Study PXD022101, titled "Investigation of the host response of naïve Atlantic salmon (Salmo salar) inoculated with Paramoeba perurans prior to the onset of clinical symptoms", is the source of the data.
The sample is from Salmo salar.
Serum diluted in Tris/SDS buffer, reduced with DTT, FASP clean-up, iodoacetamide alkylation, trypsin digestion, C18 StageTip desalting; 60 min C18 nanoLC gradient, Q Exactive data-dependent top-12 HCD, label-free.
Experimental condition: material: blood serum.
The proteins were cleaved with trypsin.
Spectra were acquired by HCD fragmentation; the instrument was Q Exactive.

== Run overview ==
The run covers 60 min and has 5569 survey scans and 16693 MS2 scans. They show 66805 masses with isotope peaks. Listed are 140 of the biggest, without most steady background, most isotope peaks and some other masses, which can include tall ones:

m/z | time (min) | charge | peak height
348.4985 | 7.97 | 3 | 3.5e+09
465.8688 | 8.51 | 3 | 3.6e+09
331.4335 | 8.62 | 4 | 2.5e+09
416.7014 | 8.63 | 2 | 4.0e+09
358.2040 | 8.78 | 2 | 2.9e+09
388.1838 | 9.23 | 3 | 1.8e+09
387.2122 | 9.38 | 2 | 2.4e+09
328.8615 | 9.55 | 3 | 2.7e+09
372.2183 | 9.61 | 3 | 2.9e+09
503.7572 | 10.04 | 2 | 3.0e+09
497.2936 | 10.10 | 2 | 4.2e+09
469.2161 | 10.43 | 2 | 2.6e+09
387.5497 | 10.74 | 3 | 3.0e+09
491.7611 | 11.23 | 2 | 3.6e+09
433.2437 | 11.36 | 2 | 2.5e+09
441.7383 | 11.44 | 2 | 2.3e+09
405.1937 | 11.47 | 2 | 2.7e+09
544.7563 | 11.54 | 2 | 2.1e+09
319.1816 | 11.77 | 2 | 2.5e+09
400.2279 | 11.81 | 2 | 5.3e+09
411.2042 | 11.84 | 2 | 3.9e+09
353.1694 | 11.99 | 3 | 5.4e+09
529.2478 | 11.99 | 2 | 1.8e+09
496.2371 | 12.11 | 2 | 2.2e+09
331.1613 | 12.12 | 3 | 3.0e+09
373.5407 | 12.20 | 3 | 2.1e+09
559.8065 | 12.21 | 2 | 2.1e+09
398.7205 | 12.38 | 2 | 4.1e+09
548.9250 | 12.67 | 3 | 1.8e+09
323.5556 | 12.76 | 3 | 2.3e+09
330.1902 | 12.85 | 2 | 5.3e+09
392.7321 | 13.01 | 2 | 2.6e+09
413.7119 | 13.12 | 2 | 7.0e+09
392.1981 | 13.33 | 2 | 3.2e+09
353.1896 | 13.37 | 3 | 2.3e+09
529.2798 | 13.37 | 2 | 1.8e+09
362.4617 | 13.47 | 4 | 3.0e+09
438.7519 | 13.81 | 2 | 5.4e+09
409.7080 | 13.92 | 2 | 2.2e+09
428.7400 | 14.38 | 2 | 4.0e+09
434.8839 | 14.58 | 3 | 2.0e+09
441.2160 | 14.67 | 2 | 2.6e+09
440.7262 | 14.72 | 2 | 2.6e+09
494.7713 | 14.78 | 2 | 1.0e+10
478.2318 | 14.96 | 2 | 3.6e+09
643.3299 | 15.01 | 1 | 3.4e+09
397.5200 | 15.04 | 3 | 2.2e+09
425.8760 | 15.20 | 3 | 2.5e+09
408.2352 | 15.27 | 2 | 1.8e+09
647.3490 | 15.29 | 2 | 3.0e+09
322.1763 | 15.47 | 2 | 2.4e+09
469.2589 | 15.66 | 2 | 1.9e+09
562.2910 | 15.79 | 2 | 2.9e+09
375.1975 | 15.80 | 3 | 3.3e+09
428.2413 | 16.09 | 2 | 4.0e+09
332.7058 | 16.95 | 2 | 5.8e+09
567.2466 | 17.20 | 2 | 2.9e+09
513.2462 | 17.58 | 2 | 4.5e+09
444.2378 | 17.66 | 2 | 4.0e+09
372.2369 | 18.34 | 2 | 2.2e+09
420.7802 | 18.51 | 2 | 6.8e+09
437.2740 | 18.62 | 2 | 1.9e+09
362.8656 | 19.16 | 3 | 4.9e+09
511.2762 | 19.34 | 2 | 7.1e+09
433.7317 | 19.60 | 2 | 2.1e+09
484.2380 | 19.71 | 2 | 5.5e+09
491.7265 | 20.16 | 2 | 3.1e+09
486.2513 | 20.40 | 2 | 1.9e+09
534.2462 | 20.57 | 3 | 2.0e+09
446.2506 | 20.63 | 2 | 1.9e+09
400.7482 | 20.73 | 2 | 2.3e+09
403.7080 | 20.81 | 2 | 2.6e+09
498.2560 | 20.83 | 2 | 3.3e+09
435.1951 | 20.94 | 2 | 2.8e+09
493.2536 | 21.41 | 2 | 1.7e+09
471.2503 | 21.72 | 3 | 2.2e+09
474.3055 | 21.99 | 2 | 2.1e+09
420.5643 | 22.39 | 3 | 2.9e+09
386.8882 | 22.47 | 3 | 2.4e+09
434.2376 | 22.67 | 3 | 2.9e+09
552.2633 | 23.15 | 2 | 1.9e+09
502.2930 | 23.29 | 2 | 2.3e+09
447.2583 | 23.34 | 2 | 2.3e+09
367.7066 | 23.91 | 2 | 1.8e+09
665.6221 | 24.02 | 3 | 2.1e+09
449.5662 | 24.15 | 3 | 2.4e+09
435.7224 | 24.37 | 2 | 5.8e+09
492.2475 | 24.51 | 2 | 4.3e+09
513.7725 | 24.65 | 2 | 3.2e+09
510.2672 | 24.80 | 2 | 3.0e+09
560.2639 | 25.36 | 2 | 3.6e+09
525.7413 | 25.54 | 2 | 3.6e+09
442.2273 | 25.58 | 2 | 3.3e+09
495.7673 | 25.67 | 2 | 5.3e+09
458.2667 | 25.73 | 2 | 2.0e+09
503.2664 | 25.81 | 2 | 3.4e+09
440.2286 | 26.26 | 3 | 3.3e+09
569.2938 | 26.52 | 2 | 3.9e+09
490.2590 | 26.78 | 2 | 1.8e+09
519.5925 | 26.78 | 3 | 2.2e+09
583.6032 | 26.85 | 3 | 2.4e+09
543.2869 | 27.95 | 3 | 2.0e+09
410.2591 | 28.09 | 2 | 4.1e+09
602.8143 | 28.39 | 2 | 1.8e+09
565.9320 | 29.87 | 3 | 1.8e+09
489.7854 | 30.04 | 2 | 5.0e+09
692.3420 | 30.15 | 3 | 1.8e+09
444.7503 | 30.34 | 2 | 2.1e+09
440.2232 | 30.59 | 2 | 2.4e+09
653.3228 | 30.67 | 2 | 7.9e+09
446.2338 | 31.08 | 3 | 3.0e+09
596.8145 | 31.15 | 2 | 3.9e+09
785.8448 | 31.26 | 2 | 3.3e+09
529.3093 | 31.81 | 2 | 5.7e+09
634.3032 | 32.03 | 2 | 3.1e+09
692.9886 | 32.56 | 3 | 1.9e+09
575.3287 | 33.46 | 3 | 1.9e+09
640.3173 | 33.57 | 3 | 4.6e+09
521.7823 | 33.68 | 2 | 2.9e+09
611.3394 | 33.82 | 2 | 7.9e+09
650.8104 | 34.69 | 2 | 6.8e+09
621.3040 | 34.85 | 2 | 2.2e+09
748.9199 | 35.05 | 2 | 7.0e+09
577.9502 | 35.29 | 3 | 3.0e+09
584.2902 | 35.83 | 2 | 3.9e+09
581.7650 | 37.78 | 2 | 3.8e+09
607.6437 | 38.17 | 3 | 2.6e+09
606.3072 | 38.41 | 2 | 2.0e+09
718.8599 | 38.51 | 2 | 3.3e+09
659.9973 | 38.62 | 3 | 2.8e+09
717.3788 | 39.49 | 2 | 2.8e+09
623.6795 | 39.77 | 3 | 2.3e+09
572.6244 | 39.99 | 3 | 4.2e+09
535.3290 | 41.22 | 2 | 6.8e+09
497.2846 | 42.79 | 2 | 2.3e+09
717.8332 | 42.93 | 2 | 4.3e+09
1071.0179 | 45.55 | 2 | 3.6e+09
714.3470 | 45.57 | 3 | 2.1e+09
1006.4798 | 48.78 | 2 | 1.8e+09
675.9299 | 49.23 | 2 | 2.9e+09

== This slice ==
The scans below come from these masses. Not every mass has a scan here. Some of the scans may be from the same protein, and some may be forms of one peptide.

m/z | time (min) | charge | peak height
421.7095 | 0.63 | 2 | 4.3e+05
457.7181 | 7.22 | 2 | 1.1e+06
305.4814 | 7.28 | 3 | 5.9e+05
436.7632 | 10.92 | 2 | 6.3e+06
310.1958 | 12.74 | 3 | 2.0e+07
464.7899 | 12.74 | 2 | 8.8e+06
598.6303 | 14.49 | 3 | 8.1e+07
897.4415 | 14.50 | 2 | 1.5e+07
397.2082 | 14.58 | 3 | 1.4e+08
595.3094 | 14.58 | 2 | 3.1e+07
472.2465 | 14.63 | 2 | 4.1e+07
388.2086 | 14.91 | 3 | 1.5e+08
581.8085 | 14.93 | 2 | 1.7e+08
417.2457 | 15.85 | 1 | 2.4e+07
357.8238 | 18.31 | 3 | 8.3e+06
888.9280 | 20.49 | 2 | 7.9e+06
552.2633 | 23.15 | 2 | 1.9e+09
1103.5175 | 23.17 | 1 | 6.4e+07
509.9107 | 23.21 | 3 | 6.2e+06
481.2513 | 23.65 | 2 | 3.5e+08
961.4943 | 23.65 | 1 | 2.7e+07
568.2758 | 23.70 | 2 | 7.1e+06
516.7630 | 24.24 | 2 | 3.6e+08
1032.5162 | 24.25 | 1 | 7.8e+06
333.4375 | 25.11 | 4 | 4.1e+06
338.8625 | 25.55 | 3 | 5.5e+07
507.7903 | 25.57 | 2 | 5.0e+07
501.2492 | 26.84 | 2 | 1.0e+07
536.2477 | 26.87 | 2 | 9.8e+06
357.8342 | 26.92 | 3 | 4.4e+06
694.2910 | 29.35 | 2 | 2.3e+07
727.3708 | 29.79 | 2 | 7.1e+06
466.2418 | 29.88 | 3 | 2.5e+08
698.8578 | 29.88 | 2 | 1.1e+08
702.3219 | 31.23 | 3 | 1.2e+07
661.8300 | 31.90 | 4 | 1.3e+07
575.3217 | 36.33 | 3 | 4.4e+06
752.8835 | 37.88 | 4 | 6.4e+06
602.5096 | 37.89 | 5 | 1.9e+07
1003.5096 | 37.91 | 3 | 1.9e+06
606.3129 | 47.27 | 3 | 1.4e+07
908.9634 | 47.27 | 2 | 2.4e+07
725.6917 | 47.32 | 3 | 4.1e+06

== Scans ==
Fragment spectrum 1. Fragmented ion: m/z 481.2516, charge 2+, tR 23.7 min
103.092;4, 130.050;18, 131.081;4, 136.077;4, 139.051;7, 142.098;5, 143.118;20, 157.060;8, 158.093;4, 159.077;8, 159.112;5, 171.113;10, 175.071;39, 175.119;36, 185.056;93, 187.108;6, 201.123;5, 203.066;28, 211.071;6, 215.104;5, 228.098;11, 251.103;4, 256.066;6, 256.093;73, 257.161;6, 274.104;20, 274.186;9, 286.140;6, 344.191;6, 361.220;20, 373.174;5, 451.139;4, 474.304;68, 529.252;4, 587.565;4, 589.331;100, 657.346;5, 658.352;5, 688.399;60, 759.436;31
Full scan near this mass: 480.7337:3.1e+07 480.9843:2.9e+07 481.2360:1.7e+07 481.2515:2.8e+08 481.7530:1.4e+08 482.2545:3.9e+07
Sequence: DSAVDLSVR (99%)
Source protein: Inter-alpha-trypsin inhibitor heavy chain H3 isoform X1 (LOC106565161, A0A1S3L906)
Identified fragments:
int SA-CO 131.08
int AV-CO 143.12
y1-NH3+ 158.09
int SA 159.08
int SV-CO 159.11
int AV 171.11
a2+ 175.07
y1+ 175.12
b2-H2O+ 185.06
int SV 187.11
int LS 201.12
b2+ 203.07
int VD 215.10
b3-H2O+ 256.09
y2-NH3+ 257.16
b3+ 274.10
y2+ 274.19
int AVD 286.14
y3-NH3+ 344.19
y3+ 361.22
b4+ 373.17
y4+ 474.30
y5+ 589.33
y6+ 688.40
y7+ 759.44

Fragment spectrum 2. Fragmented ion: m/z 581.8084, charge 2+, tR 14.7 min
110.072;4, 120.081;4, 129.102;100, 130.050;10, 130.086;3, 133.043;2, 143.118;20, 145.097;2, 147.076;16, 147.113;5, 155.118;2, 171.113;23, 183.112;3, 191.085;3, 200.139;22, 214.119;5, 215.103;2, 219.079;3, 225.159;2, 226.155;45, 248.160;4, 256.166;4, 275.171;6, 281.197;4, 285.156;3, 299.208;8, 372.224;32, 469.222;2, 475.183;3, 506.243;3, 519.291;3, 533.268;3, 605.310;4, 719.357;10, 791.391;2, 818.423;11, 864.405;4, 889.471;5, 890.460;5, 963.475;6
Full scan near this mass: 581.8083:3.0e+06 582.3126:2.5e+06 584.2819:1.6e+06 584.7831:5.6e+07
Sequence: AKVDETFPKQ (99%)
Source protein: Apolipoprotein C-I (APOC1, B5XE16)
Identified fragments:
imm(F) 120.08
y1-NH3+ 130.05
y1+ 147.08
b2-NH3+ 183.11
b2+ 200.14
y2+ 275.17
b3-H2O+ 281.20
b3+ 299.21
y3+ 372.22
y4+ 519.29
b7+ 791.39
y7+ 864.41
y8+ 963.48

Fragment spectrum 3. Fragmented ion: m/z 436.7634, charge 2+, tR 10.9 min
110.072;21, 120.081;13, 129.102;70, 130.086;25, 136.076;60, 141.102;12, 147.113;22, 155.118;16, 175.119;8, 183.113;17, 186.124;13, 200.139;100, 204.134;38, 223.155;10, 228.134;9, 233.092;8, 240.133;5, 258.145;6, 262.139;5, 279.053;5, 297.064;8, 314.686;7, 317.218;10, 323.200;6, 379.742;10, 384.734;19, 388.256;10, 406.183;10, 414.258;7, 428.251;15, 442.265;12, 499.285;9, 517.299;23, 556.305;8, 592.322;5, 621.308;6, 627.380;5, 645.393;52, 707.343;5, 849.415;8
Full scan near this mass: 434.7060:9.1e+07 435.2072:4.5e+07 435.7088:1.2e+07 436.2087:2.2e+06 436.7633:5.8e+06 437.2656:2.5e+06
Sequence: NIKEAIGK (99%)
Source protein: Inter-alpha-trypsin inhibitor heavy chain H3 isoform X1 (LOC106565161, A0A1S3L906)
Identified fragments:
y1-H2O+ 129.10
y1-NH3+ 130.09
y1+ 147.11
y2-H2O+ 186.12
a2+ 200.14
y2+ 204.13
b2+ 228.13
int KE-H2O 240.13
int KE 258.15
y6-NH3++ 314.69
y3+ 317.22
y6++ 323.20
y7++ 379.74
y4+ 388.26
precursor-NH3++ 428.25
int IKEA 442.27
y5-H2O+ 499.29
y5+ 517.30
b5+ 556.31
y6-H2O+ 627.38
y6+ 645.39

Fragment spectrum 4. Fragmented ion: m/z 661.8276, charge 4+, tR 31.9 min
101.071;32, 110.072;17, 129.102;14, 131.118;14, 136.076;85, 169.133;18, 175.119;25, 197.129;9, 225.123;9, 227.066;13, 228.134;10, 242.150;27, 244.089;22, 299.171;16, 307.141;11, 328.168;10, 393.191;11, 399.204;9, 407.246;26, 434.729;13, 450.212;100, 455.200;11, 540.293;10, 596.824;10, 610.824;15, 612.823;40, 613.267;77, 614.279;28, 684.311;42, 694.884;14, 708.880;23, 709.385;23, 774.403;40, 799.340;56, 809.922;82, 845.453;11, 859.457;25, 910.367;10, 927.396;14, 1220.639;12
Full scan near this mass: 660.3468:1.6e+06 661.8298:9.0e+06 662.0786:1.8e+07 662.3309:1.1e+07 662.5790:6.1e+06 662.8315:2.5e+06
Sequence: LQGLKDQVNSHPVMAVQDAYGSMR (99%)
Source protein: a variant or close relative of Inter-alpha-trypsin inhibitor heavy chain H3 isoform X1 (LOC106565161, A0A1S3L906)
Identified fragments:
imm(Q) 101.07
imm(H) 110.07
imm(Y) 136.08
int PV-CO 169.13
y1+ 175.12
int PV 197.13
b2-NH3+ 225.12
int QV 228.13
b2+ 242.15
b3+ 299.17
y5++ 307.14
int PVM 328.17
y3+ 393.19
int PVMA 399.20
y4+ 450.21
y8-H2O++ 455.20
b11++ 610.82
y6+ 684.31
b13++ 708.88
b13++ 13C 709.39
b14++ 774.40
y7+ 799.34
b15++ 809.92
b16++ 859.46
y8-NH3+ 910.37
y8+ 927.40
b11+ 1220.64

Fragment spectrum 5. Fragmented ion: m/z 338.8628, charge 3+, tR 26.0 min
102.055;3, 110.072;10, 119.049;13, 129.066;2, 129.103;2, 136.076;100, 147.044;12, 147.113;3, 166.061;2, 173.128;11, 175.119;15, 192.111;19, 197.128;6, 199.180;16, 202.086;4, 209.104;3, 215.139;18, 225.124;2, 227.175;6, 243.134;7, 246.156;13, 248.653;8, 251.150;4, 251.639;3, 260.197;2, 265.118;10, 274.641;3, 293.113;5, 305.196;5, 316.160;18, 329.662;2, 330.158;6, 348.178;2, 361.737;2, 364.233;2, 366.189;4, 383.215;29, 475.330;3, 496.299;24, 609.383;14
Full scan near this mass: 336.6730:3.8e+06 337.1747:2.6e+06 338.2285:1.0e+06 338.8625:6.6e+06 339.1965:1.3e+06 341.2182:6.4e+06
Sequence: YELLIHAR (99%)
Source protein: Inter-alpha-trypsin inhibitor heavy chain H3 isoform X1 (LOC106565161, A0A1S3L906)
Identified fragments:
imm(E) 102.06
imm(H) 110.07
imm(Y) 136.08
y1+ 175.12
y3++ 192.11
int LL-CO 199.18
int HA 209.10
int EL-CO 215.14
int EL-H2O 225.12
int LL 227.18
int EL 243.13
y2+ 246.16
y4++ 248.65
int IH 251.15
a2+ 265.12
b2+ 293.11
y5++ 305.20
y6++ 361.74
int LIH 364.23
y3-NH3+ 366.19
y3+ 383.22
y4+ 496.30
y5+ 609.38

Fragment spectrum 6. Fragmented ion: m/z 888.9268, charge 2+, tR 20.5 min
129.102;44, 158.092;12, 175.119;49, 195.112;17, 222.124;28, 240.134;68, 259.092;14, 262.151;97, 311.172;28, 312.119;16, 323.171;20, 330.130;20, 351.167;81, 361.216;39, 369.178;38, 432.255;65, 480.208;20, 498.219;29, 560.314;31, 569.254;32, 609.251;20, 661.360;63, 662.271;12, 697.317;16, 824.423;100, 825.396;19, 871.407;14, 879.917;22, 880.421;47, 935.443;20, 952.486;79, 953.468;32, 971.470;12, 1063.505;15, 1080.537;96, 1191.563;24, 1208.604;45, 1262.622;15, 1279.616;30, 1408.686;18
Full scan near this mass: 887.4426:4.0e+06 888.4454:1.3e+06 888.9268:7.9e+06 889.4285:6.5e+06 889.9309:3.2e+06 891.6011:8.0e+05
Sequence: [-17.0265]-QKEEAQQQYTQAVSR (99%)
Source protein: Inter-alpha-trypsin inhibitor heavy chain H3 isoform X1 (LOC106565161, A0A1S3L906)
Identified fragments:
y1-NH3+ 158.09
y1+ 175.12
b2-H2O+ 222.12
b2+ 240.13
int EE 259.09
y2+ 262.15
int EEA-H2O 312.12
int EEA 330.13
b3-H2O+ 351.17
y3+ 361.22
b3+ 369.18
y4+ 432.26
b4-H2O+ 480.21
b4+ 498.22
y5+ 560.31
b5+ 569.25
y6+ 661.36
b6+ 697.32
y7+ 824.42
precursor-H2O++ 879.92
precursor-NH3++ 880.42
y8-NH3+ 935.44
y8+ 952.49
y9-NH3+ 1063.51
y9+ 1080.54
y10-NH3+ 1191.56
y10+ 1208.60
y11-NH3+ 1262.62
y11+ 1279.62
y12+ 1408.69

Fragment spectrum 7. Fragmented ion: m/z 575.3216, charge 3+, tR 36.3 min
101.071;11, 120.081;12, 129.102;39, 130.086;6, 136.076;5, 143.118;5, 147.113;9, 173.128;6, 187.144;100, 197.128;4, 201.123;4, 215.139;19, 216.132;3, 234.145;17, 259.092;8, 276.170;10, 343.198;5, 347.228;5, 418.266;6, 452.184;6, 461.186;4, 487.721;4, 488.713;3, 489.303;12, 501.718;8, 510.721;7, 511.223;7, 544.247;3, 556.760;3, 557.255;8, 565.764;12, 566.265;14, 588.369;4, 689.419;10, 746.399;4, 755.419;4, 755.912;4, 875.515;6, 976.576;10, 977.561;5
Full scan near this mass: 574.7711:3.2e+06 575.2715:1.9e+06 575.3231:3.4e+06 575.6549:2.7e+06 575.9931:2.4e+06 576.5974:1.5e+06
Sequence: TLEEFKTSVTVAALSK (99%)
Source protein: Inter-alpha-trypsin inhibitor heavy chain H3 isoform X1 (LOC106565161, A0A1S3L906)
Identified fragments:
imm(F) 120.08
y1-H2O+ 129.10
y1-NH3+ 130.09
y1+ 147.11
a2+ 187.14
b2-H2O+ 197.13
y4-NH3++ 201.12
b2+ 215.14
y2-H2O+ 216.13
y2+ 234.15
int EE 259.09
int FK 276.17
int TVAA 343.20
y3+ 347.23
y4+ 418.27
y5+ 489.30
y6+ 588.37
y7+ 689.42
y14++ 755.42
y9+ 875.52
y10+ 976.58

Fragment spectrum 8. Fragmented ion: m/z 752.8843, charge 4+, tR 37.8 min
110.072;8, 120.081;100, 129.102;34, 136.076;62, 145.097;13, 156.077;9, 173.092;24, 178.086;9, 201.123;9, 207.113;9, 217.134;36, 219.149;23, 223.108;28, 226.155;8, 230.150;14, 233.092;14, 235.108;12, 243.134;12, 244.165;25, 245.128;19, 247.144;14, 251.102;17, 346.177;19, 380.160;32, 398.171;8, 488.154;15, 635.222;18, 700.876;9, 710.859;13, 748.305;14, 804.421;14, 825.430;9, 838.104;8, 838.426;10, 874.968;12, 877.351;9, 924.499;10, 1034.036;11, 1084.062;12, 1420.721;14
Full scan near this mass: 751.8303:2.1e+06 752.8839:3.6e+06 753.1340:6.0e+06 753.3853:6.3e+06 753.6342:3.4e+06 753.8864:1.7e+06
Sequence: YSFVTPFTSMVVTKPQGEDSQVAHKPK (90%)
Source protein: Inter-alpha-trypsin inhibitor heavy chain H3 isoform X1 (LOC106565161, A0A1S3L906)
Identified fragments:
imm(H) 110.07
imm(F) 120.08
y1-H2O+ 129.10
imm(Y) 136.08
int VT 201.12
int SF-CO 207.11
int PF-CO 217.13
int FV-CO 219.15
a2+ 223.11
y2-H2O+ 226.16
int TK 230.15
b2-H2O+ 233.09
int SF 235.11
y2+ 244.17
int PF 245.13
int FV 247.14
b2+ 251.10
int TPF 346.18
b3-H2O+ 380.16
b3+ 398.17
y13++ 710.86
y22+++ 804.42
y15++ 825.43
y23+++ 838.10
y16++ 874.97
y17++ 924.50
y20++ 1084.06
y13+ 1420.72

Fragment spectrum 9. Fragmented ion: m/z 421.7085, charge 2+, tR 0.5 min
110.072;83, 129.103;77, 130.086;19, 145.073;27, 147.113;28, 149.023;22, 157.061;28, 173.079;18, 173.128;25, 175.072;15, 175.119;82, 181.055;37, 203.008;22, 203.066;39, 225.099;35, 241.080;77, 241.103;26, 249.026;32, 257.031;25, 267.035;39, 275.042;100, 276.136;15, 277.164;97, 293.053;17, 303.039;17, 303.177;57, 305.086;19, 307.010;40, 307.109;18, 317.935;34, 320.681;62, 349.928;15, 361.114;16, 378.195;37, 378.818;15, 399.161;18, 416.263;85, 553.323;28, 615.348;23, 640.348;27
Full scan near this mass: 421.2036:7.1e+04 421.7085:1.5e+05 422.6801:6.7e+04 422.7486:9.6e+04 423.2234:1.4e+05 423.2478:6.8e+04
Sequence: SDSHIQR (99%)
Source protein: Inter-alpha-trypsin inhibitor heavy chain H3 isoform X1 (LOC106565161, A0A1S3L906)
Identified fragments:
imm(H) 110.07
a2+ 175.07
y1+ 175.12
b2+ 203.07
int SH 225.10
y4++ 277.16
y2+ 303.18
y5++ 320.68
y6++ 378.20
y3+ 416.26
y4+ 553.32
y5+ 640.35

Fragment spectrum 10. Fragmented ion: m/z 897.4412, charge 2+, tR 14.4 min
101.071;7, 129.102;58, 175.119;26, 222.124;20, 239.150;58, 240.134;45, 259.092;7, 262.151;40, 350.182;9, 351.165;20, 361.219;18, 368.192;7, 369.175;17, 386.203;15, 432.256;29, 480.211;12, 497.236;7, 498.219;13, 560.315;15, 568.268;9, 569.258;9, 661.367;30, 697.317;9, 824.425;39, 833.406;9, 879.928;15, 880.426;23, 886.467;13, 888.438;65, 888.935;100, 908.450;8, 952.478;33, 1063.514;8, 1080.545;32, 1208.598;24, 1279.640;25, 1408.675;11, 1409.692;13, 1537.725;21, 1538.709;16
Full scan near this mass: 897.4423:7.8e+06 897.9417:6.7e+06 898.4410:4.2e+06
Relative to scan 6, the neutral mass is about 17.03 Da heavier. The peaks in common include scan 6's y5+, y6+, y7+, y8+, y9+, y10+, y11+ and y12+. Shifted by that mass: scan 6's b3+ to 386.20.
Sequence: QKEEAQQQYTQAVSR (99%)
Source protein: Inter-alpha-trypsin inhibitor heavy chain H3 isoform X1 (LOC106565161, A0A1S3L906)
Identified fragments:
a1+ 101.07
y1+ 175.12
b2-H2O+ 239.15
b2-NH3+ 240.13
int EE 259.09
y2+ 262.15
y3+ 361.22
b3-H2O+ 368.19
b3-NH3+ 369.18
b3+ 386.20
y4+ 432.26
b4-H2O+ 497.24
b4-NH3+ 498.22
y5+ 560.32
b5-H2O+ 568.27
b5-NH3+ 569.26
y6+ 661.37
b6-NH3+ 697.32
y7+ 824.43
y14++ 833.41
precursor-H2O++ 888.44
precursor-NH3++ 888.94
y8+ 952.48
y9-NH3+ 1063.51
y9+ 1080.55
y10+ 1208.60
y11+ 1279.64
y12+ 1408.68
y13+ 1537.73

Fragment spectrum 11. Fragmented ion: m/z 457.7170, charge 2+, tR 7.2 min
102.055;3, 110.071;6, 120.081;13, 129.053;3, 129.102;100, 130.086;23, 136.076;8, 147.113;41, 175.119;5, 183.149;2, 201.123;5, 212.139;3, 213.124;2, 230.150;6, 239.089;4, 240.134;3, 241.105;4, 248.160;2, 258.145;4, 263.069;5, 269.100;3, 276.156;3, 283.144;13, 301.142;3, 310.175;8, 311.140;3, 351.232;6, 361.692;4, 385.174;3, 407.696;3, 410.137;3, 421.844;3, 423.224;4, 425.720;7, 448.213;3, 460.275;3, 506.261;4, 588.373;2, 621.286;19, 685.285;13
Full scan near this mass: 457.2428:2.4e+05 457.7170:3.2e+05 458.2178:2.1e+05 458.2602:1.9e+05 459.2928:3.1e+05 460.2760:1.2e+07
Sequence: TKDM[+15.9949]FEK (99%)
Source protein: Apolipoprotein C-I (APOC1, B5XE16)
Identified fragments:
imm(E) 102.06
imm(F) 120.08
y1-H2O+ 129.10
y1-NH3+ 130.09
y1+ 147.11
b2-H2O+ 212.14
b2-NH3+ 213.12
b2+ 230.15
y2-H2O+ 258.15
y2+ 276.16
b5-H2O++ 311.14
int DM[+15.9949]F 410.14
y3+ 423.22
precursor-CH4SO++ 425.72
y4-CH4SO+ 506.26
y5-CH4SO+ 621.29
y5+ 685.29

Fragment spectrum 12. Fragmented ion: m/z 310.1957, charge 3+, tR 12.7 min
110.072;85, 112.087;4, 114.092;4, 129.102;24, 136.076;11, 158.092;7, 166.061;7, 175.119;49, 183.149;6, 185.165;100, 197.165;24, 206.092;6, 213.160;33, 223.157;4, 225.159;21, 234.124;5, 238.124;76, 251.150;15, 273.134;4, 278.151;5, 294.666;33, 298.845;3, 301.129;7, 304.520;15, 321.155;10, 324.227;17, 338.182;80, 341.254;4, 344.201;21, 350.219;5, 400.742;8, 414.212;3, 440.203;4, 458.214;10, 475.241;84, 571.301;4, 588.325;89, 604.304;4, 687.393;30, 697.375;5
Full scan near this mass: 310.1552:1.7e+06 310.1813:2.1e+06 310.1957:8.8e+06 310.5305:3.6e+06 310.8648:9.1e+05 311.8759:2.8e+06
Sequence: KIVIHYR (99%)
Source protein: Inter-alpha-trypsin inhibitor heavy chain H3 isoform X1 (LOC106565161, A0A1S3L906)
Identified fragments:
imm(H) 110.07
imm(R-NH3) 112.09
imm(Y) 136.08
y1-NH3+ 158.09
y1+ 175.12
int IV-CO 185.17
int IV 213.16
int IH-CO 223.16
b2-NH3+ 225.16
y3++ 238.12
int IH 251.15
int HY-CO 273.13
y4++ 294.67
int HY 301.13
precursor-NH3+++ 304.52
y2-NH3+ 321.16
b3-NH3+ 324.23
y2+ 338.18
b3+ 341.25
y5++ 344.20
int VIH 350.22
y6++ 400.74
int IHY 414.21
y3-NH3+ 458.21
y3+ 475.24
y4-NH3+ 571.30
y4+ 588.33
y5+ 687.39

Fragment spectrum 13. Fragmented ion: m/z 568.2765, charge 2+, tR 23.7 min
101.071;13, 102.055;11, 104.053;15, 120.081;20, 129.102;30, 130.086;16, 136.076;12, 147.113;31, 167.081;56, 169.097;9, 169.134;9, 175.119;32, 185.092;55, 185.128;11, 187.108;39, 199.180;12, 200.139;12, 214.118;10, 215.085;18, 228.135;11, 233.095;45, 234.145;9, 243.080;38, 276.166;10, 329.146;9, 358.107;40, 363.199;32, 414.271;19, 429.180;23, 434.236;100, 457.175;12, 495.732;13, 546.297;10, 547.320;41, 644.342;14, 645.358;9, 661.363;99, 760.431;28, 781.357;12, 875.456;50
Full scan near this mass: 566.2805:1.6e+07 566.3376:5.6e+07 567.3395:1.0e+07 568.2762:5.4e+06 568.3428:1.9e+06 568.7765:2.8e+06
Sequence: EMDVNIASTR (99%)
Source protein: Inter-alpha-trypsin inhibitor heavy chain H3 isoform X1 (LOC106565161, A0A1S3L906)
Identified fragments:
a1+ 102.06
imm(M) 104.05
y1+ 175.12
int IA 185.13
int NI-CO 200.14
int VN 214.12
int NI 228.14
a2+ 233.10
b2-H2O+ 243.08
y2+ 276.17
int DVN 329.15
b3-H2O+ 358.11
y3+ 363.20
y4+ 434.24
b4-H2O+ 457.18
y5+ 547.32
y6-NH3+ 644.34
y6+ 661.36
y7+ 760.43
y8+ 875.46

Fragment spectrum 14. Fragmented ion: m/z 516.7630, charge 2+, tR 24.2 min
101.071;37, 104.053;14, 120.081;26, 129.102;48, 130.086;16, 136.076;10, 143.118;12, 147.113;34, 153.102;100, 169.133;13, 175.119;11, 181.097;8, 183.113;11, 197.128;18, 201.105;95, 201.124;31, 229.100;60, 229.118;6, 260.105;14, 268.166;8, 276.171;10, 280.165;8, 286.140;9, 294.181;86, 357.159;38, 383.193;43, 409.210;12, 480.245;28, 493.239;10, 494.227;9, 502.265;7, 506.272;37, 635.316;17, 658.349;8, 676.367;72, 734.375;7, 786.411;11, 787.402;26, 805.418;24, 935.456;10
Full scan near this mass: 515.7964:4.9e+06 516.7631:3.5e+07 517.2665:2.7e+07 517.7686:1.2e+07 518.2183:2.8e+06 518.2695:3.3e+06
Sequence: PMQPVADFK (99%)
Source protein: Inter-alpha-trypsin inhibitor heavy chain H3 isoform X1 (LOC106565161, A0A1S3L906)
Identified fragments:
imm(Q) 101.07
imm(M) 104.05
imm(F) 120.08
y1-H2O+ 129.10
y1-NH3+ 130.09
y1+ 147.11
int PV-CO 169.13
int PV 197.13
a2+ 201.11
b2+ 229.10
int MQ 260.11
int PVA 268.17
y2-H2O+ 276.17
int VAD 286.14
y2+ 294.18
b3+ 357.16
int PVAD 383.19
y3+ 409.21
y4+ 480.25
y6-H2O+ 658.35
y6+ 676.37
y7-H2O+ 786.41
y7-NH3+ 787.40
y8+ 935.46

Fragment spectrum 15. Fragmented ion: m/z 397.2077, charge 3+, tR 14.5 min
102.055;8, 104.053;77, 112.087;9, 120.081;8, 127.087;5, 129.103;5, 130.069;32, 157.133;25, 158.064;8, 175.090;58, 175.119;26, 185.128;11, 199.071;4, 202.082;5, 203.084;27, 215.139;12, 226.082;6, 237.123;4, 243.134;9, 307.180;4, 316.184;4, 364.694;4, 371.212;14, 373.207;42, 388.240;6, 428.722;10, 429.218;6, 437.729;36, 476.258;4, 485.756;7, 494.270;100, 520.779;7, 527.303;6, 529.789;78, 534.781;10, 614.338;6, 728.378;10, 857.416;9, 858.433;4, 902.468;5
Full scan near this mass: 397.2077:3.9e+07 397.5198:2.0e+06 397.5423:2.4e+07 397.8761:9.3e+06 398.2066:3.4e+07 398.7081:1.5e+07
Sequence: MALENSGVGRR (99%)
Source protein: Inter-alpha-trypsin inhibitor heavy chain H3 isoform X1 (LOC106565161, A0A1S3L906)
Identified fragments:
imm(E) 102.06
imm(M) 104.05
imm(R-NH3) 112.09
int AL-CO 157.13
a2+ 175.09
y1+ 175.12
int AL 185.13
int NS 202.08
b2+ 203.08
int LE-CO 215.14
int LE 243.13
y6-H2O++ 307.18
y6++ 316.18
y7-NH3++ 364.69
y3-NH3+ 371.21
y7++ 373.21
y3+ 388.24
y8-H2O++ 428.72
y8-NH3++ 429.22
y8++ 437.73
y9-NH3++ 485.76
y9++ 494.27
y10-H2O++ 520.78
y5-NH3+ 527.30
y10++ 529.79
y6-NH3+ 614.34
y7-NH3+ 728.38
y8-NH3+ 857.42

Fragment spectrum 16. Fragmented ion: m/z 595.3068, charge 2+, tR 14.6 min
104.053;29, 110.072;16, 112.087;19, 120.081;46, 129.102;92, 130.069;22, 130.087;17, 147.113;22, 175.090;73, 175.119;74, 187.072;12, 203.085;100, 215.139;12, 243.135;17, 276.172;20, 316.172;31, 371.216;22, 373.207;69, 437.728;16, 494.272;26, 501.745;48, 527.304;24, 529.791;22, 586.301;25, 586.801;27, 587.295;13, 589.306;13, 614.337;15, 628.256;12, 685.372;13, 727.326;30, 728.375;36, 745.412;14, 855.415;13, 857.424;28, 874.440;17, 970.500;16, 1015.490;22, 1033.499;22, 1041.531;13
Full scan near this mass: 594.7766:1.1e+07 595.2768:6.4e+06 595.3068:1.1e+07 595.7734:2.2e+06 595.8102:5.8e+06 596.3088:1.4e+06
The same neutral mass as scan 15, at another charge and at about the same time. Recurring here: that scan's b2+, y1+, y7++, y8++, y9++ and y10++.
Sequence: MALENSGVGRR (98%)
Source protein: Inter-alpha-trypsin inhibitor heavy chain H3 isoform X1 (LOC106565161, A0A1S3L906)
Identified fragments:
imm(M) 104.05
imm(R-NH3) 112.09
a2+ 175.09
y1+ 175.12
b2+ 203.09
int LE-CO 215.14
int LE 243.14
b3+ 316.17
y3-NH3+ 371.22
y7++ 373.21
y8++ 437.73
y9++ 494.27
y5-NH3+ 527.30
y10++ 529.79
precursor-H2O++ 586.30
precursor-NH3++ 586.80
y6-NH3+ 614.34
y7-NH3+ 728.38
y7+ 745.41
y8-NH3+ 857.42
y8+ 874.44
y9-NH3+ 970.50
b10+ 1015.49
y10-NH3+ 1041.53

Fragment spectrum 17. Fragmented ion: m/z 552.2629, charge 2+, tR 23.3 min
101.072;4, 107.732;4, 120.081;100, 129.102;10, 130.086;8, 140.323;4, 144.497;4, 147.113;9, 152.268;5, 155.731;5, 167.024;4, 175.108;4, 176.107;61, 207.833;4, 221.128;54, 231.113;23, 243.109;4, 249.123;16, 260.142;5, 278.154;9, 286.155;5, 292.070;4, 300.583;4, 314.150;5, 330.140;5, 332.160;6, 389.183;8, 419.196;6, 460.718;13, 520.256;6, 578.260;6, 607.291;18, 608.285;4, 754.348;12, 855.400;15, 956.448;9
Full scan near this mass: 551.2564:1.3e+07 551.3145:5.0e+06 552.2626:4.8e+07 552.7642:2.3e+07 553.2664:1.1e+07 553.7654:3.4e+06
Sequence: FTTFSNQMK (99%)
Source protein: Apolipoprotein C-I (APOC1, B5XE16)
Identified fragments:
imm(Q) 101.07
imm(F) 120.08
y1-H2O+ 129.10
y1-NH3+ 130.09
y1+ 147.11
a2+ 221.13
b2-H2O+ 231.11
int NQ 243.11
b2+ 249.12
y2-H2O+ 260.14
y2+ 278.15
int SNQ 330.14
b3-H2O+ 332.16
y3-NH3+ 389.18
y7-H2O++ 419.20
y4+ 520.26
y5+ 607.29
y6+ 754.35
y7+ 855.40
y8+ 956.45

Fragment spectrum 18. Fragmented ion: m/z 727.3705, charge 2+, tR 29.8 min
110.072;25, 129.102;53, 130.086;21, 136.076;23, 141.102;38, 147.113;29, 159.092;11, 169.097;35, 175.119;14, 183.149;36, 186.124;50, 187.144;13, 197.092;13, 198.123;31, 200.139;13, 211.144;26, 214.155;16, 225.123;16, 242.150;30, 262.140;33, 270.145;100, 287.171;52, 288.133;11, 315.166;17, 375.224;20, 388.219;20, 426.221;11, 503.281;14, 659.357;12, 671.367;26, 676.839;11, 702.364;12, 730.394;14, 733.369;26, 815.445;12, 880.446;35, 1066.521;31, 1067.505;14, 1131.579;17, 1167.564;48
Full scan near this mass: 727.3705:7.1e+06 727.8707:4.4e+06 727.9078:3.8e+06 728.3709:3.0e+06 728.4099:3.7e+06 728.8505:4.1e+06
Sequence: TK[+57.0215]TWFTEQLDK (75%)
Source protein: Apolipoprotein C-I (APOC1, B5XE16), if the peptide is right
Identified fragments:
y1-H2O+ 129.10
y1-NH3+ 130.09
y1+ 147.11
imm(W) 159.09
int QL-CO 214.16
int QL 242.15
y2+ 262.14
b2-NH3+ 270.15
b2+ 287.17
int TW 288.13
y3+ 375.22
b3+ 388.22
y4+ 503.28
y10++ 676.84
y6+ 733.37
y7+ 880.45
y8+ 1066.52
y9+ 1167.56

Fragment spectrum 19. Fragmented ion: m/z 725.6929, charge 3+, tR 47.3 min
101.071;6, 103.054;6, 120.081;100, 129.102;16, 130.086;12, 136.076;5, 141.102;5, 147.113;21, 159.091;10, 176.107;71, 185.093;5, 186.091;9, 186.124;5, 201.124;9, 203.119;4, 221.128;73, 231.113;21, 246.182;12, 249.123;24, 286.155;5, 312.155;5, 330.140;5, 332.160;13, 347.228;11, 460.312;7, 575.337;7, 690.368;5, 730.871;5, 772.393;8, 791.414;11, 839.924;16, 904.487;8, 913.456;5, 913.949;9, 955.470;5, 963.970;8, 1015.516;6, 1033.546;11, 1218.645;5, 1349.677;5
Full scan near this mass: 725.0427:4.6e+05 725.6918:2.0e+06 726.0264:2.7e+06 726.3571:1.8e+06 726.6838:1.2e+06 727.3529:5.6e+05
Relative to scan 17, this peptide measures about 1071.55 Da heavier. The peaks in common include that scan's b2+ and y1+. Shifted by that mass: scan 17's y2+ to 1349.68 (y11+ here).
Sequence: FTTFSNQMK[+57.0215]ELTDDLTVK (90%)
Source protein: Apolipoprotein C-I (APOC1, B5XE16)
Identified fragments:
imm(Q) 101.07
imm(F) 120.08
y1-H2O+ 129.10
y1-NH3+ 130.09
y1+ 147.11
int TV 201.12
a2+ 221.13
b2-H2O+ 231.11
y2+ 246.18
b2+ 249.12
int SNQ 330.14
b3-H2O+ 332.16
y3+ 347.23
y4+ 460.31
y5+ 575.34
y6+ 690.37
y12-NH3++ 730.87
y7+ 791.41
y14++ 839.92
y8+ 904.49
y15++ 913.46
y16-NH3++ 955.47
y16++ 963.97
y9-H2O+ 1015.52
y9+ 1033.55
y10+ 1218.65
y11+ 1349.68

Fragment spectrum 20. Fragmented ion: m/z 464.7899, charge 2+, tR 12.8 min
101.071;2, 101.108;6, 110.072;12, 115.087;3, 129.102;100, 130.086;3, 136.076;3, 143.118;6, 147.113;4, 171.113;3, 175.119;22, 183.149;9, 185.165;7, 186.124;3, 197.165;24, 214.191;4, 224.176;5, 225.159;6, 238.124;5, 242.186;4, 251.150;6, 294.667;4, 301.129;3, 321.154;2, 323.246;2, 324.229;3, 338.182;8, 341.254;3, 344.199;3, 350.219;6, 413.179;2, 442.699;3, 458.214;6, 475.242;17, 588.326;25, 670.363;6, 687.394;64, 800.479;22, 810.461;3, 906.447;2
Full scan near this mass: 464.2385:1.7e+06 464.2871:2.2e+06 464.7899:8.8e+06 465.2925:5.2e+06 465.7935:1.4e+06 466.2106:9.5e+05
The same neutral mass as scan 12, at another charge and at about the same time. Shared peaks include scan 12's b3+, y1+, y2+, y3+, y4+, y4++, y5+ and y5++.
Sequence: KIVIHYR (99%)
Source protein: Inter-alpha-trypsin inhibitor heavy chain H3 isoform X1 (LOC106565161, A0A1S3L906)
Identified fragments:
a1+ 101.11
imm(H) 110.07
imm(Y) 136.08
y1+ 175.12
a2+ 214.19
b2-H2O+ 224.18
b2-NH3+ 225.16
b2+ 242.19
int IH 251.15
y4++ 294.67
int HY 301.13
y2-NH3+ 321.15
b3-H2O+ 323.25
b3-NH3+ 324.23
y2+ 338.18
b3+ 341.25
y5++ 344.20
int VIH 350.22
y3-NH3+ 458.21
y3+ 475.24
y4+ 588.33
y5-NH3+ 670.36
y5+ 687.39
y6+ 800.48

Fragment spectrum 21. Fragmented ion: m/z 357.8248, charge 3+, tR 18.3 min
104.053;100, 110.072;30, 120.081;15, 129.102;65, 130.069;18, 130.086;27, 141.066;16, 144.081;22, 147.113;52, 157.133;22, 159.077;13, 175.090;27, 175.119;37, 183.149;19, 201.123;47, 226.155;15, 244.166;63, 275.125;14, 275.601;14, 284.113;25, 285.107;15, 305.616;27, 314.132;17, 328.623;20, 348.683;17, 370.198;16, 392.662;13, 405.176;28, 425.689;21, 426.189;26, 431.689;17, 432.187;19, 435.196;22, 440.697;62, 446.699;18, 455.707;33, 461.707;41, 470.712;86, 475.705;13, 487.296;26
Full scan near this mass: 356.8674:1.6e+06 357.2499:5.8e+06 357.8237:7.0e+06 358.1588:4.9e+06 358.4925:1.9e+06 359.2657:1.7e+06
Sequence: no confident match

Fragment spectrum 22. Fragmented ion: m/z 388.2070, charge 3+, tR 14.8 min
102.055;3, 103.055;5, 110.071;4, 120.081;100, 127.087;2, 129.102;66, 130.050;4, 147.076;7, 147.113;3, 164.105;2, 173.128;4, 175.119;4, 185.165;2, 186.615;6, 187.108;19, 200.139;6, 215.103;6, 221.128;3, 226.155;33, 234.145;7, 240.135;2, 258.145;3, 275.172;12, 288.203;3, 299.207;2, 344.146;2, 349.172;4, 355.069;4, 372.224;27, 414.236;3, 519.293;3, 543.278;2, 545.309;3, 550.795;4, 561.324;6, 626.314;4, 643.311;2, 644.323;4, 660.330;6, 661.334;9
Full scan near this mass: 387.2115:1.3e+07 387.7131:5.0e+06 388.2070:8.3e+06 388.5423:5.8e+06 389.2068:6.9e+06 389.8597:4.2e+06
The same neutral mass as scan 2, at another charge and at about the same time. Recurring here: scan 2's b2+, b3+, y1+, y2+, y3+ and y4+.
Sequence: AKVDETFPKQ (99%)
Source protein: Apolipoprotein C-I (APOC1, B5XE16)
Identified fragments:
imm(E) 102.06
imm(F) 120.08
y1-NH3+ 130.05
y1+ 147.08
y3++ 186.62
int VD-CO 187.11
b2+ 200.14
int VD 215.10
int PK 226.16
y2-NH3+ 258.15
y2+ 275.17
b3+ 299.21
int VDE 344.15
y3+ 372.22
b4+ 414.24
y4+ 519.29
b5+ 543.28
b6-H2O+ 626.31
b6+ 644.32

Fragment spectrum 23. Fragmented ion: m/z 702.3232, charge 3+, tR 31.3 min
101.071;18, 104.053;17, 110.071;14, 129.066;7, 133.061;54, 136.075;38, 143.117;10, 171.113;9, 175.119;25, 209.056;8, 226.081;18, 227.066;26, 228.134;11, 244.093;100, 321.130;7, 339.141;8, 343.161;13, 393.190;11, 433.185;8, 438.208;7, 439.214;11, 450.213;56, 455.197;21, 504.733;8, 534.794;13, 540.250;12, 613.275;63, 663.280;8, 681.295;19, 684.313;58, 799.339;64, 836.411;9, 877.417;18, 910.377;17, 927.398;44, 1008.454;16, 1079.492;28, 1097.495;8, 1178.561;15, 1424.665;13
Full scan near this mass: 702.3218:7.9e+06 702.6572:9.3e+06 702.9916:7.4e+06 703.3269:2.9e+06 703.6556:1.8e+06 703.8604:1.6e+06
Relative to scan 4, this peptide measures about 539.33 Da lighter. Recurring here: scan 4's y1+, y3+, y4+, y6+, y7+ and y8+. Moved by the same mass, divided by the ion's charge: that scan's b11+ to 681.30 (b6+ here), b13++ to 439.21 (b8++ here), b14++ to 504.73 (b9++ here), b15++ to 540.25 (b10++ here).
Sequence: DQVNSHPVMAVQDAYGSMR (99%)
Source protein: a variant or close relative of Inter-alpha-trypsin inhibitor heavy chain H3 isoform X1 (LOC106565161, A0A1S3L906)
Identified fragments:
imm(Q) 101.07
imm(M) 104.05
imm(H) 110.07
imm(Y) 136.08
int AV-CO 143.12
int AV 171.11
y1+ 175.12
b2-H2O+ 226.08
b2-NH3+ 227.07
int QV 228.13
b2+ 244.09
int NSH-H2O 321.13
int NSH 339.14
b3+ 343.16
y3+ 393.19
y4-NH3+ 433.19
int VNSH 438.21
b8++ 439.21
y4+ 450.21
y8-H2O++ 455.20
b9++ 504.73
b10++ 540.25
y5+ 613.28
b6-H2O+ 663.28
b6+ 681.30
y6+ 684.31
y7+ 799.34
b8+ 877.42
y8-NH3+ 910.38
y8+ 927.40
b9+ 1008.45
b10+ 1079.49
y10+ 1097.50
b11+ 1178.56
y13+ 1424.67

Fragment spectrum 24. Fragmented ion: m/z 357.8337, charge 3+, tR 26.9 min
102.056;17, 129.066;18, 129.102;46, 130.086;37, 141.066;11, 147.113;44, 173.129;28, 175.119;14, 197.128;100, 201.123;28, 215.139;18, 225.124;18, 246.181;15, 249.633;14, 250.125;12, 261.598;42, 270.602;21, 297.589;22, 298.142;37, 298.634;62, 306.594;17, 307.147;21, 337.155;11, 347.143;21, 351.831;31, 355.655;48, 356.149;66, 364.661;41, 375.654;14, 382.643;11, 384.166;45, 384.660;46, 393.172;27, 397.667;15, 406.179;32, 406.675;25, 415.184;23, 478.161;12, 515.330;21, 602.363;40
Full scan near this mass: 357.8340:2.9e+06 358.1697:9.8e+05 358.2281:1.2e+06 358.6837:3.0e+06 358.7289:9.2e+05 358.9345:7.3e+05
Sequence: ELTDDLTVK, carrying a calcium ion in place of two protons (+37.947 Da) at an undetermined site (90%)
Source protein: Apolipoprotein C-I (APOC1, B5XE16)
Identified fragments:
a1+ 102.06
y1-H2O+ 129.10
y1-NH3+ 130.09
y1+ 147.11
int TV-CO 173.13
int TV 201.12
a2+ 215.14
b2-H2O+ 225.12
y2+ 246.18
y5-H2O++ 298.14
y5-NH3++ 298.63
y5++ 307.15
precursor-H2O+++ 351.83
y6-H2O++ 355.66
y6-NH3++ 356.15
y6++ 364.66
y7-H2O++ 406.18
y7-NH3++ 406.68
y7++ 415.18

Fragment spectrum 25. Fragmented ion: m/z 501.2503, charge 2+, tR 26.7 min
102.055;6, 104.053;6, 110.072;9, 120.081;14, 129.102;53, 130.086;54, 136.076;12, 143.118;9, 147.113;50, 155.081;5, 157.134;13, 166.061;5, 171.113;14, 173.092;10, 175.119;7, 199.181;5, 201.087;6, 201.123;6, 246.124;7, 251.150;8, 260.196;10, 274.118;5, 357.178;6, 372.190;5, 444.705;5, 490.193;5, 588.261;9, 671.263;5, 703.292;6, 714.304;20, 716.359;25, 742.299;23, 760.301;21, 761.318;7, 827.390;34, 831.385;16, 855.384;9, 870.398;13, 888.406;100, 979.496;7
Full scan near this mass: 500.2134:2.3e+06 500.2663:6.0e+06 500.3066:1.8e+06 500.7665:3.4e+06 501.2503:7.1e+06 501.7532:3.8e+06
Sequence: IGDSEFAIK + a sodium ion in place of a proton (+21.982 Da) (site open) (90%)
Source protein: Apolipoprotein C-I (APOC1, B5XE16)
Identified fragments:
imm(F) 120.08
y1-H2O+ 129.10
y1-NH3+ 130.09
a2+ 143.12
y1+ 147.11
b2+ 171.11
y2+ 260.20
y8++ 444.71
b6+ 671.26
a7+ 714.30
y6+ 716.36
b7+ 742.30
a8+ 827.39
y7+ 831.39
b8+ 855.38
y8-H2O+ 870.40
y8+ 888.41

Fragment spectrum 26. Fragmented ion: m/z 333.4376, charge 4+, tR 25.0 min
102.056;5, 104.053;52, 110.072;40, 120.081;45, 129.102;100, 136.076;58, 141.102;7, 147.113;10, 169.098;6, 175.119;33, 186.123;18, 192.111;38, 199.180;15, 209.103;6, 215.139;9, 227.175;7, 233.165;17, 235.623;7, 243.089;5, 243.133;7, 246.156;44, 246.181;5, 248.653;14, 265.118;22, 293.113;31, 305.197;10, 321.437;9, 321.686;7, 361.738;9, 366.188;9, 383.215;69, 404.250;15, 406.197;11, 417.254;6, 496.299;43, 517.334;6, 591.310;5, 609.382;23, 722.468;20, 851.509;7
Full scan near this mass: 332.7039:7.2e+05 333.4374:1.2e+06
Compared with scan 5, this peptide measures about 316.15 Da heavier. Recurring here: scan 5's y2+, y3+, y3++, y4+, y4++, y5+, y5++ and y6++.
Sequence: MGKYELLIHAR (99%)
Source protein: Inter-alpha-trypsin inhibitor heavy chain H3 isoform X1 (LOC106565161, A0A1S3L906)
Identified fragments:
imm(E) 102.06
imm(M) 104.05
imm(H) 110.07
imm(Y) 136.08
y1+ 175.12
int GK 186.12
y3++ 192.11
int LL-CO 199.18
int HA 209.10
int EL-CO 215.14
int LL 227.18
int EL 243.13
y2+ 246.16
y4++ 248.65
int YE-CO 265.12
int YE 293.11
y5++ 305.20
y6++ 361.74
y3-NH3+ 366.19
y3+ 383.22
int YEL 406.20
y7-H2O++ 417.25
y4+ 496.30
y5+ 609.38
y6+ 722.47
y7+ 851.51

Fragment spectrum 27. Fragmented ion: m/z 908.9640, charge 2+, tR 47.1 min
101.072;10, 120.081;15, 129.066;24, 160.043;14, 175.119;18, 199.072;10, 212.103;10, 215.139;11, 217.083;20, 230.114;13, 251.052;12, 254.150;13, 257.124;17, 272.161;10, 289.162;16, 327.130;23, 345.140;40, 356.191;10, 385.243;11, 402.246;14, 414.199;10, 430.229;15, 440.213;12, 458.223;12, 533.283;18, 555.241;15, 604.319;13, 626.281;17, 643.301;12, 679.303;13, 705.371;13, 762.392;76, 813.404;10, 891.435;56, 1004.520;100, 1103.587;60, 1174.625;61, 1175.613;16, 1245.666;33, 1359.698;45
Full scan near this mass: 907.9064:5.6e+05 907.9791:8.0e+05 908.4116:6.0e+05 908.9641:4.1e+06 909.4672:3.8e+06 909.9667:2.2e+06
Sequence: GATDINAAVLEGTAMLNR (99%)
Source protein: Inter-alpha-trypsin inhibitor heavy chain H3 isoform X1 (LOC106565161, A0A1S3L906)
Identified fragments:
a2+ 101.07
b2+ 129.07
y1+ 175.12
int TD-H2O 199.07
b3-H2O+ 212.10
int TD 217.08
b3+ 230.11
int NAA 257.12
y2+ 289.16
b4-H2O+ 327.13
b4+ 345.14
int NAAV 356.19
y3+ 402.25
int DINA 414.20
a5+ 430.23
b5-H2O+ 440.21
b5+ 458.22
y4+ 533.28
b6-NH3+ 555.24
y5+ 604.32
b7-NH3+ 626.28
b7+ 643.30
y6+ 705.37
y7+ 762.39
b9+ 813.40
y8+ 891.44
y9+ 1004.52
y10+ 1103.59
y11+ 1174.63
y12+ 1245.67
y13+ 1359.70

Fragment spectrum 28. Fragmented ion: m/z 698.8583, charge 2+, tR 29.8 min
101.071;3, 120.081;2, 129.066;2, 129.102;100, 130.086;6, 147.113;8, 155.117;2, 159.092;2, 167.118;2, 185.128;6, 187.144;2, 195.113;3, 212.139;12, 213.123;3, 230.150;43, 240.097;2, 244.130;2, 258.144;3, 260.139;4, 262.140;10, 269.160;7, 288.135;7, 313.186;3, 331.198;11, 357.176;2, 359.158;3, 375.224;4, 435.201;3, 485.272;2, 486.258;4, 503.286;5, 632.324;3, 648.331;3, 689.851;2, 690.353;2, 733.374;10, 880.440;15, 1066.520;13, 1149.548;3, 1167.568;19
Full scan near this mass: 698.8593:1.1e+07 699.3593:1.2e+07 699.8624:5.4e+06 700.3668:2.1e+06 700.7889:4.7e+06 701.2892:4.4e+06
Sequence: TKTWFTEQLDK (99%)
Source protein: Apolipoprotein C-I (APOC1, B5XE16)
Identified fragments:
imm(Q) 101.07
imm(F) 120.08
y1-H2O+ 129.10
y1-NH3+ 130.09
y1+ 147.11
imm(W) 159.09
b2-H2O+ 212.14
b2-NH3+ 213.12
b2+ 230.15
y2-H2O+ 244.13
int TW-CO 260.14
y2+ 262.14
int TW 288.14
b3-H2O+ 313.19
b3+ 331.20
int QLD 357.18
int TEQ 359.16
y3+ 375.22
int TWF 435.20
y4-H2O+ 485.27
y4-NH3+ 486.26
y4+ 503.29
y5+ 632.32
y10++ 648.33
precursor-H2O++ 689.85
precursor-H2O++ 13C 690.35
y6+ 733.37
y7+ 880.44
y8+ 1066.52
y9-H2O+ 1149.55
y9+ 1167.57

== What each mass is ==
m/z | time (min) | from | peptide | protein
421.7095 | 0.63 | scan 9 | SDSHIQR | Inter-alpha-trypsin inhibitor heavy chain H3 isoform X1 (A0A1S3L906)
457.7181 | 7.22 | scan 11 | TKDM[+15.9949]FEK | APOC1
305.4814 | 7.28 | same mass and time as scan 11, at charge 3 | TKDM[+15.9949]FEK | APOC1
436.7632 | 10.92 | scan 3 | NIKEAIGK | Inter-alpha-trypsin inhibitor heavy chain H3 isoform X1 (A0A1S3L906)
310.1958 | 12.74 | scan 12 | KIVIHYR | Inter-alpha-trypsin inhibitor heavy chain H3 isoform X1 (A0A1S3L906)
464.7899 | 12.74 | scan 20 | KIVIHYR | Inter-alpha-trypsin inhibitor heavy chain H3 isoform X1 (A0A1S3L906)
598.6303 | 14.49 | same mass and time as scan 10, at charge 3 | QKEEAQQQYTQAVSR | Inter-alpha-trypsin inhibitor heavy chain H3 isoform X1 (A0A1S3L906)
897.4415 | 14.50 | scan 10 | QKEEAQQQYTQAVSR | Inter-alpha-trypsin inhibitor heavy chain H3 isoform X1 (A0A1S3L906)
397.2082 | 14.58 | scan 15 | MALENSGVGRR | Inter-alpha-trypsin inhibitor heavy chain H3 isoform X1 (A0A1S3L906)
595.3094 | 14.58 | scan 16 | MALENSGVGRR | Inter-alpha-trypsin inhibitor heavy chain H3 isoform X1 (A0A1S3L906)
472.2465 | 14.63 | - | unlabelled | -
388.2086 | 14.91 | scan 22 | AKVDETFPKQ | APOC1
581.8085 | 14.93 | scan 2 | AKVDETFPKQ | APOC1
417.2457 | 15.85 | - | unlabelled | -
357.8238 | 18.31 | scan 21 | unlabelled | -
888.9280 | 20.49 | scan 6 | [-17.0265]-QKEEAQQQYTQAVSR | Inter-alpha-trypsin inhibitor heavy chain H3 isoform X1 (A0A1S3L906)
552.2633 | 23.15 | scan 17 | FTTFSNQMK | APOC1
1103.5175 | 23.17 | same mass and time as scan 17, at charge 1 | FTTFSNQMK | APOC1
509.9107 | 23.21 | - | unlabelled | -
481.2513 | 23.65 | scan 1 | DSAVDLSVR | Inter-alpha-trypsin inhibitor heavy chain H3 isoform X1 (A0A1S3L906)
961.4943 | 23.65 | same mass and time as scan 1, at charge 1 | DSAVDLSVR | Inter-alpha-trypsin inhibitor heavy chain H3 isoform X1 (A0A1S3L906)
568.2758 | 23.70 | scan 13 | EMDVNIASTR | Inter-alpha-trypsin inhibitor heavy chain H3 isoform X1 (A0A1S3L906)
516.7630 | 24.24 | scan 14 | PMQPVADFK | Inter-alpha-trypsin inhibitor heavy chain H3 isoform X1 (A0A1S3L906)
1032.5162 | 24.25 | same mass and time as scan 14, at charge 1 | PMQPVADFK | Inter-alpha-trypsin inhibitor heavy chain H3 isoform X1 (A0A1S3L906)
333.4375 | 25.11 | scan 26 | MGKYELLIHAR | Inter-alpha-trypsin inhibitor heavy chain H3 isoform X1 (A0A1S3L906)
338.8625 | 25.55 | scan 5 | YELLIHAR | Inter-alpha-trypsin inhibitor heavy chain H3 isoform X1 (A0A1S3L906)
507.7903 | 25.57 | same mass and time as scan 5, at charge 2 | YELLIHAR | Inter-alpha-trypsin inhibitor heavy chain H3 isoform X1 (A0A1S3L906)
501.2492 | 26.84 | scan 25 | IGDSEFAIK with a sodium ion in place of a proton (+21.982 Da) (unlocalised) | APOC1
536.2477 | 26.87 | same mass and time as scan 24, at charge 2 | ELTDDLTVK, carrying a calcium ion in place of two protons (+37.947 Da) at an undetermined site | APOC1
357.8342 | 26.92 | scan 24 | ELTDDLTVK with a calcium ion in place of two protons (+37.947 Da); the site is not settled | APOC1
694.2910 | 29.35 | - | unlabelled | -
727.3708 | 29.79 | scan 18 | TK[+57.0215]TWFTEQLDK (uncertain) | APOC1, if the peptide is right
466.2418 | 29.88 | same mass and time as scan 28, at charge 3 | TKTWFTEQLDK | APOC1
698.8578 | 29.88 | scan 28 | TKTWFTEQLDK | APOC1
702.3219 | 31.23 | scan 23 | DQVNSHPVMAVQDAYGSMR | a variant or close relative of Inter-alpha-trypsin inhibitor heavy chain H3 isoform X1 (A0A1S3L906)
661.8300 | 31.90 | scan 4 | LQGLKDQVNSHPVMAVQDAYGSMR | a variant or close relative of Inter-alpha-trypsin inhibitor heavy chain H3 isoform X1 (A0A1S3L906)
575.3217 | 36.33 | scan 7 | TLEEFKTSVTVAALSK | Inter-alpha-trypsin inhibitor heavy chain H3 isoform X1 (A0A1S3L906)
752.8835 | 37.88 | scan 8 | YSFVTPFTSMVVTKPQGEDSQVAHKPK | Inter-alpha-trypsin inhibitor heavy chain H3 isoform X1 (A0A1S3L906)
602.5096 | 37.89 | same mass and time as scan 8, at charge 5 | YSFVTPFTSMVVTKPQGEDSQVAHKPK | Inter-alpha-trypsin inhibitor heavy chain H3 isoform X1 (A0A1S3L906)
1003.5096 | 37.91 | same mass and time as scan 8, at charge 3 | YSFVTPFTSMVVTKPQGEDSQVAHKPK | Inter-alpha-trypsin inhibitor heavy chain H3 isoform X1 (A0A1S3L906)
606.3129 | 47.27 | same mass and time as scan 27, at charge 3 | GATDINAAVLEGTAMLNR | Inter-alpha-trypsin inhibitor heavy chain H3 isoform X1 (A0A1S3L906)
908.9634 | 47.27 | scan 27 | GATDINAAVLEGTAMLNR | Inter-alpha-trypsin inhibitor heavy chain H3 isoform X1 (A0A1S3L906)
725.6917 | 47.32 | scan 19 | FTTFSNQMK[+57.0215]ELTDDLTVK | APOC1

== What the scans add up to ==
- Scans 1, 3, 4, 5, 6, 7, 8, 9, 10, 12, 13, 14, 15, 16, 20, 23, 26 and 27: 15 peptides of Inter-alpha-trypsin inhibitor heavy chain H3 isoform X1 (LOC106565161, A0A1S3L906) or of its close relatives.
- Scans 2, 11, 17, 19, 22, 24, 25 and 28: 7 peptides of Apolipoprotein C-I (APOC1, B5XE16). These scans cover residues 31-75 and 78-87 of its 88 residues. Scan 18 may belong here too.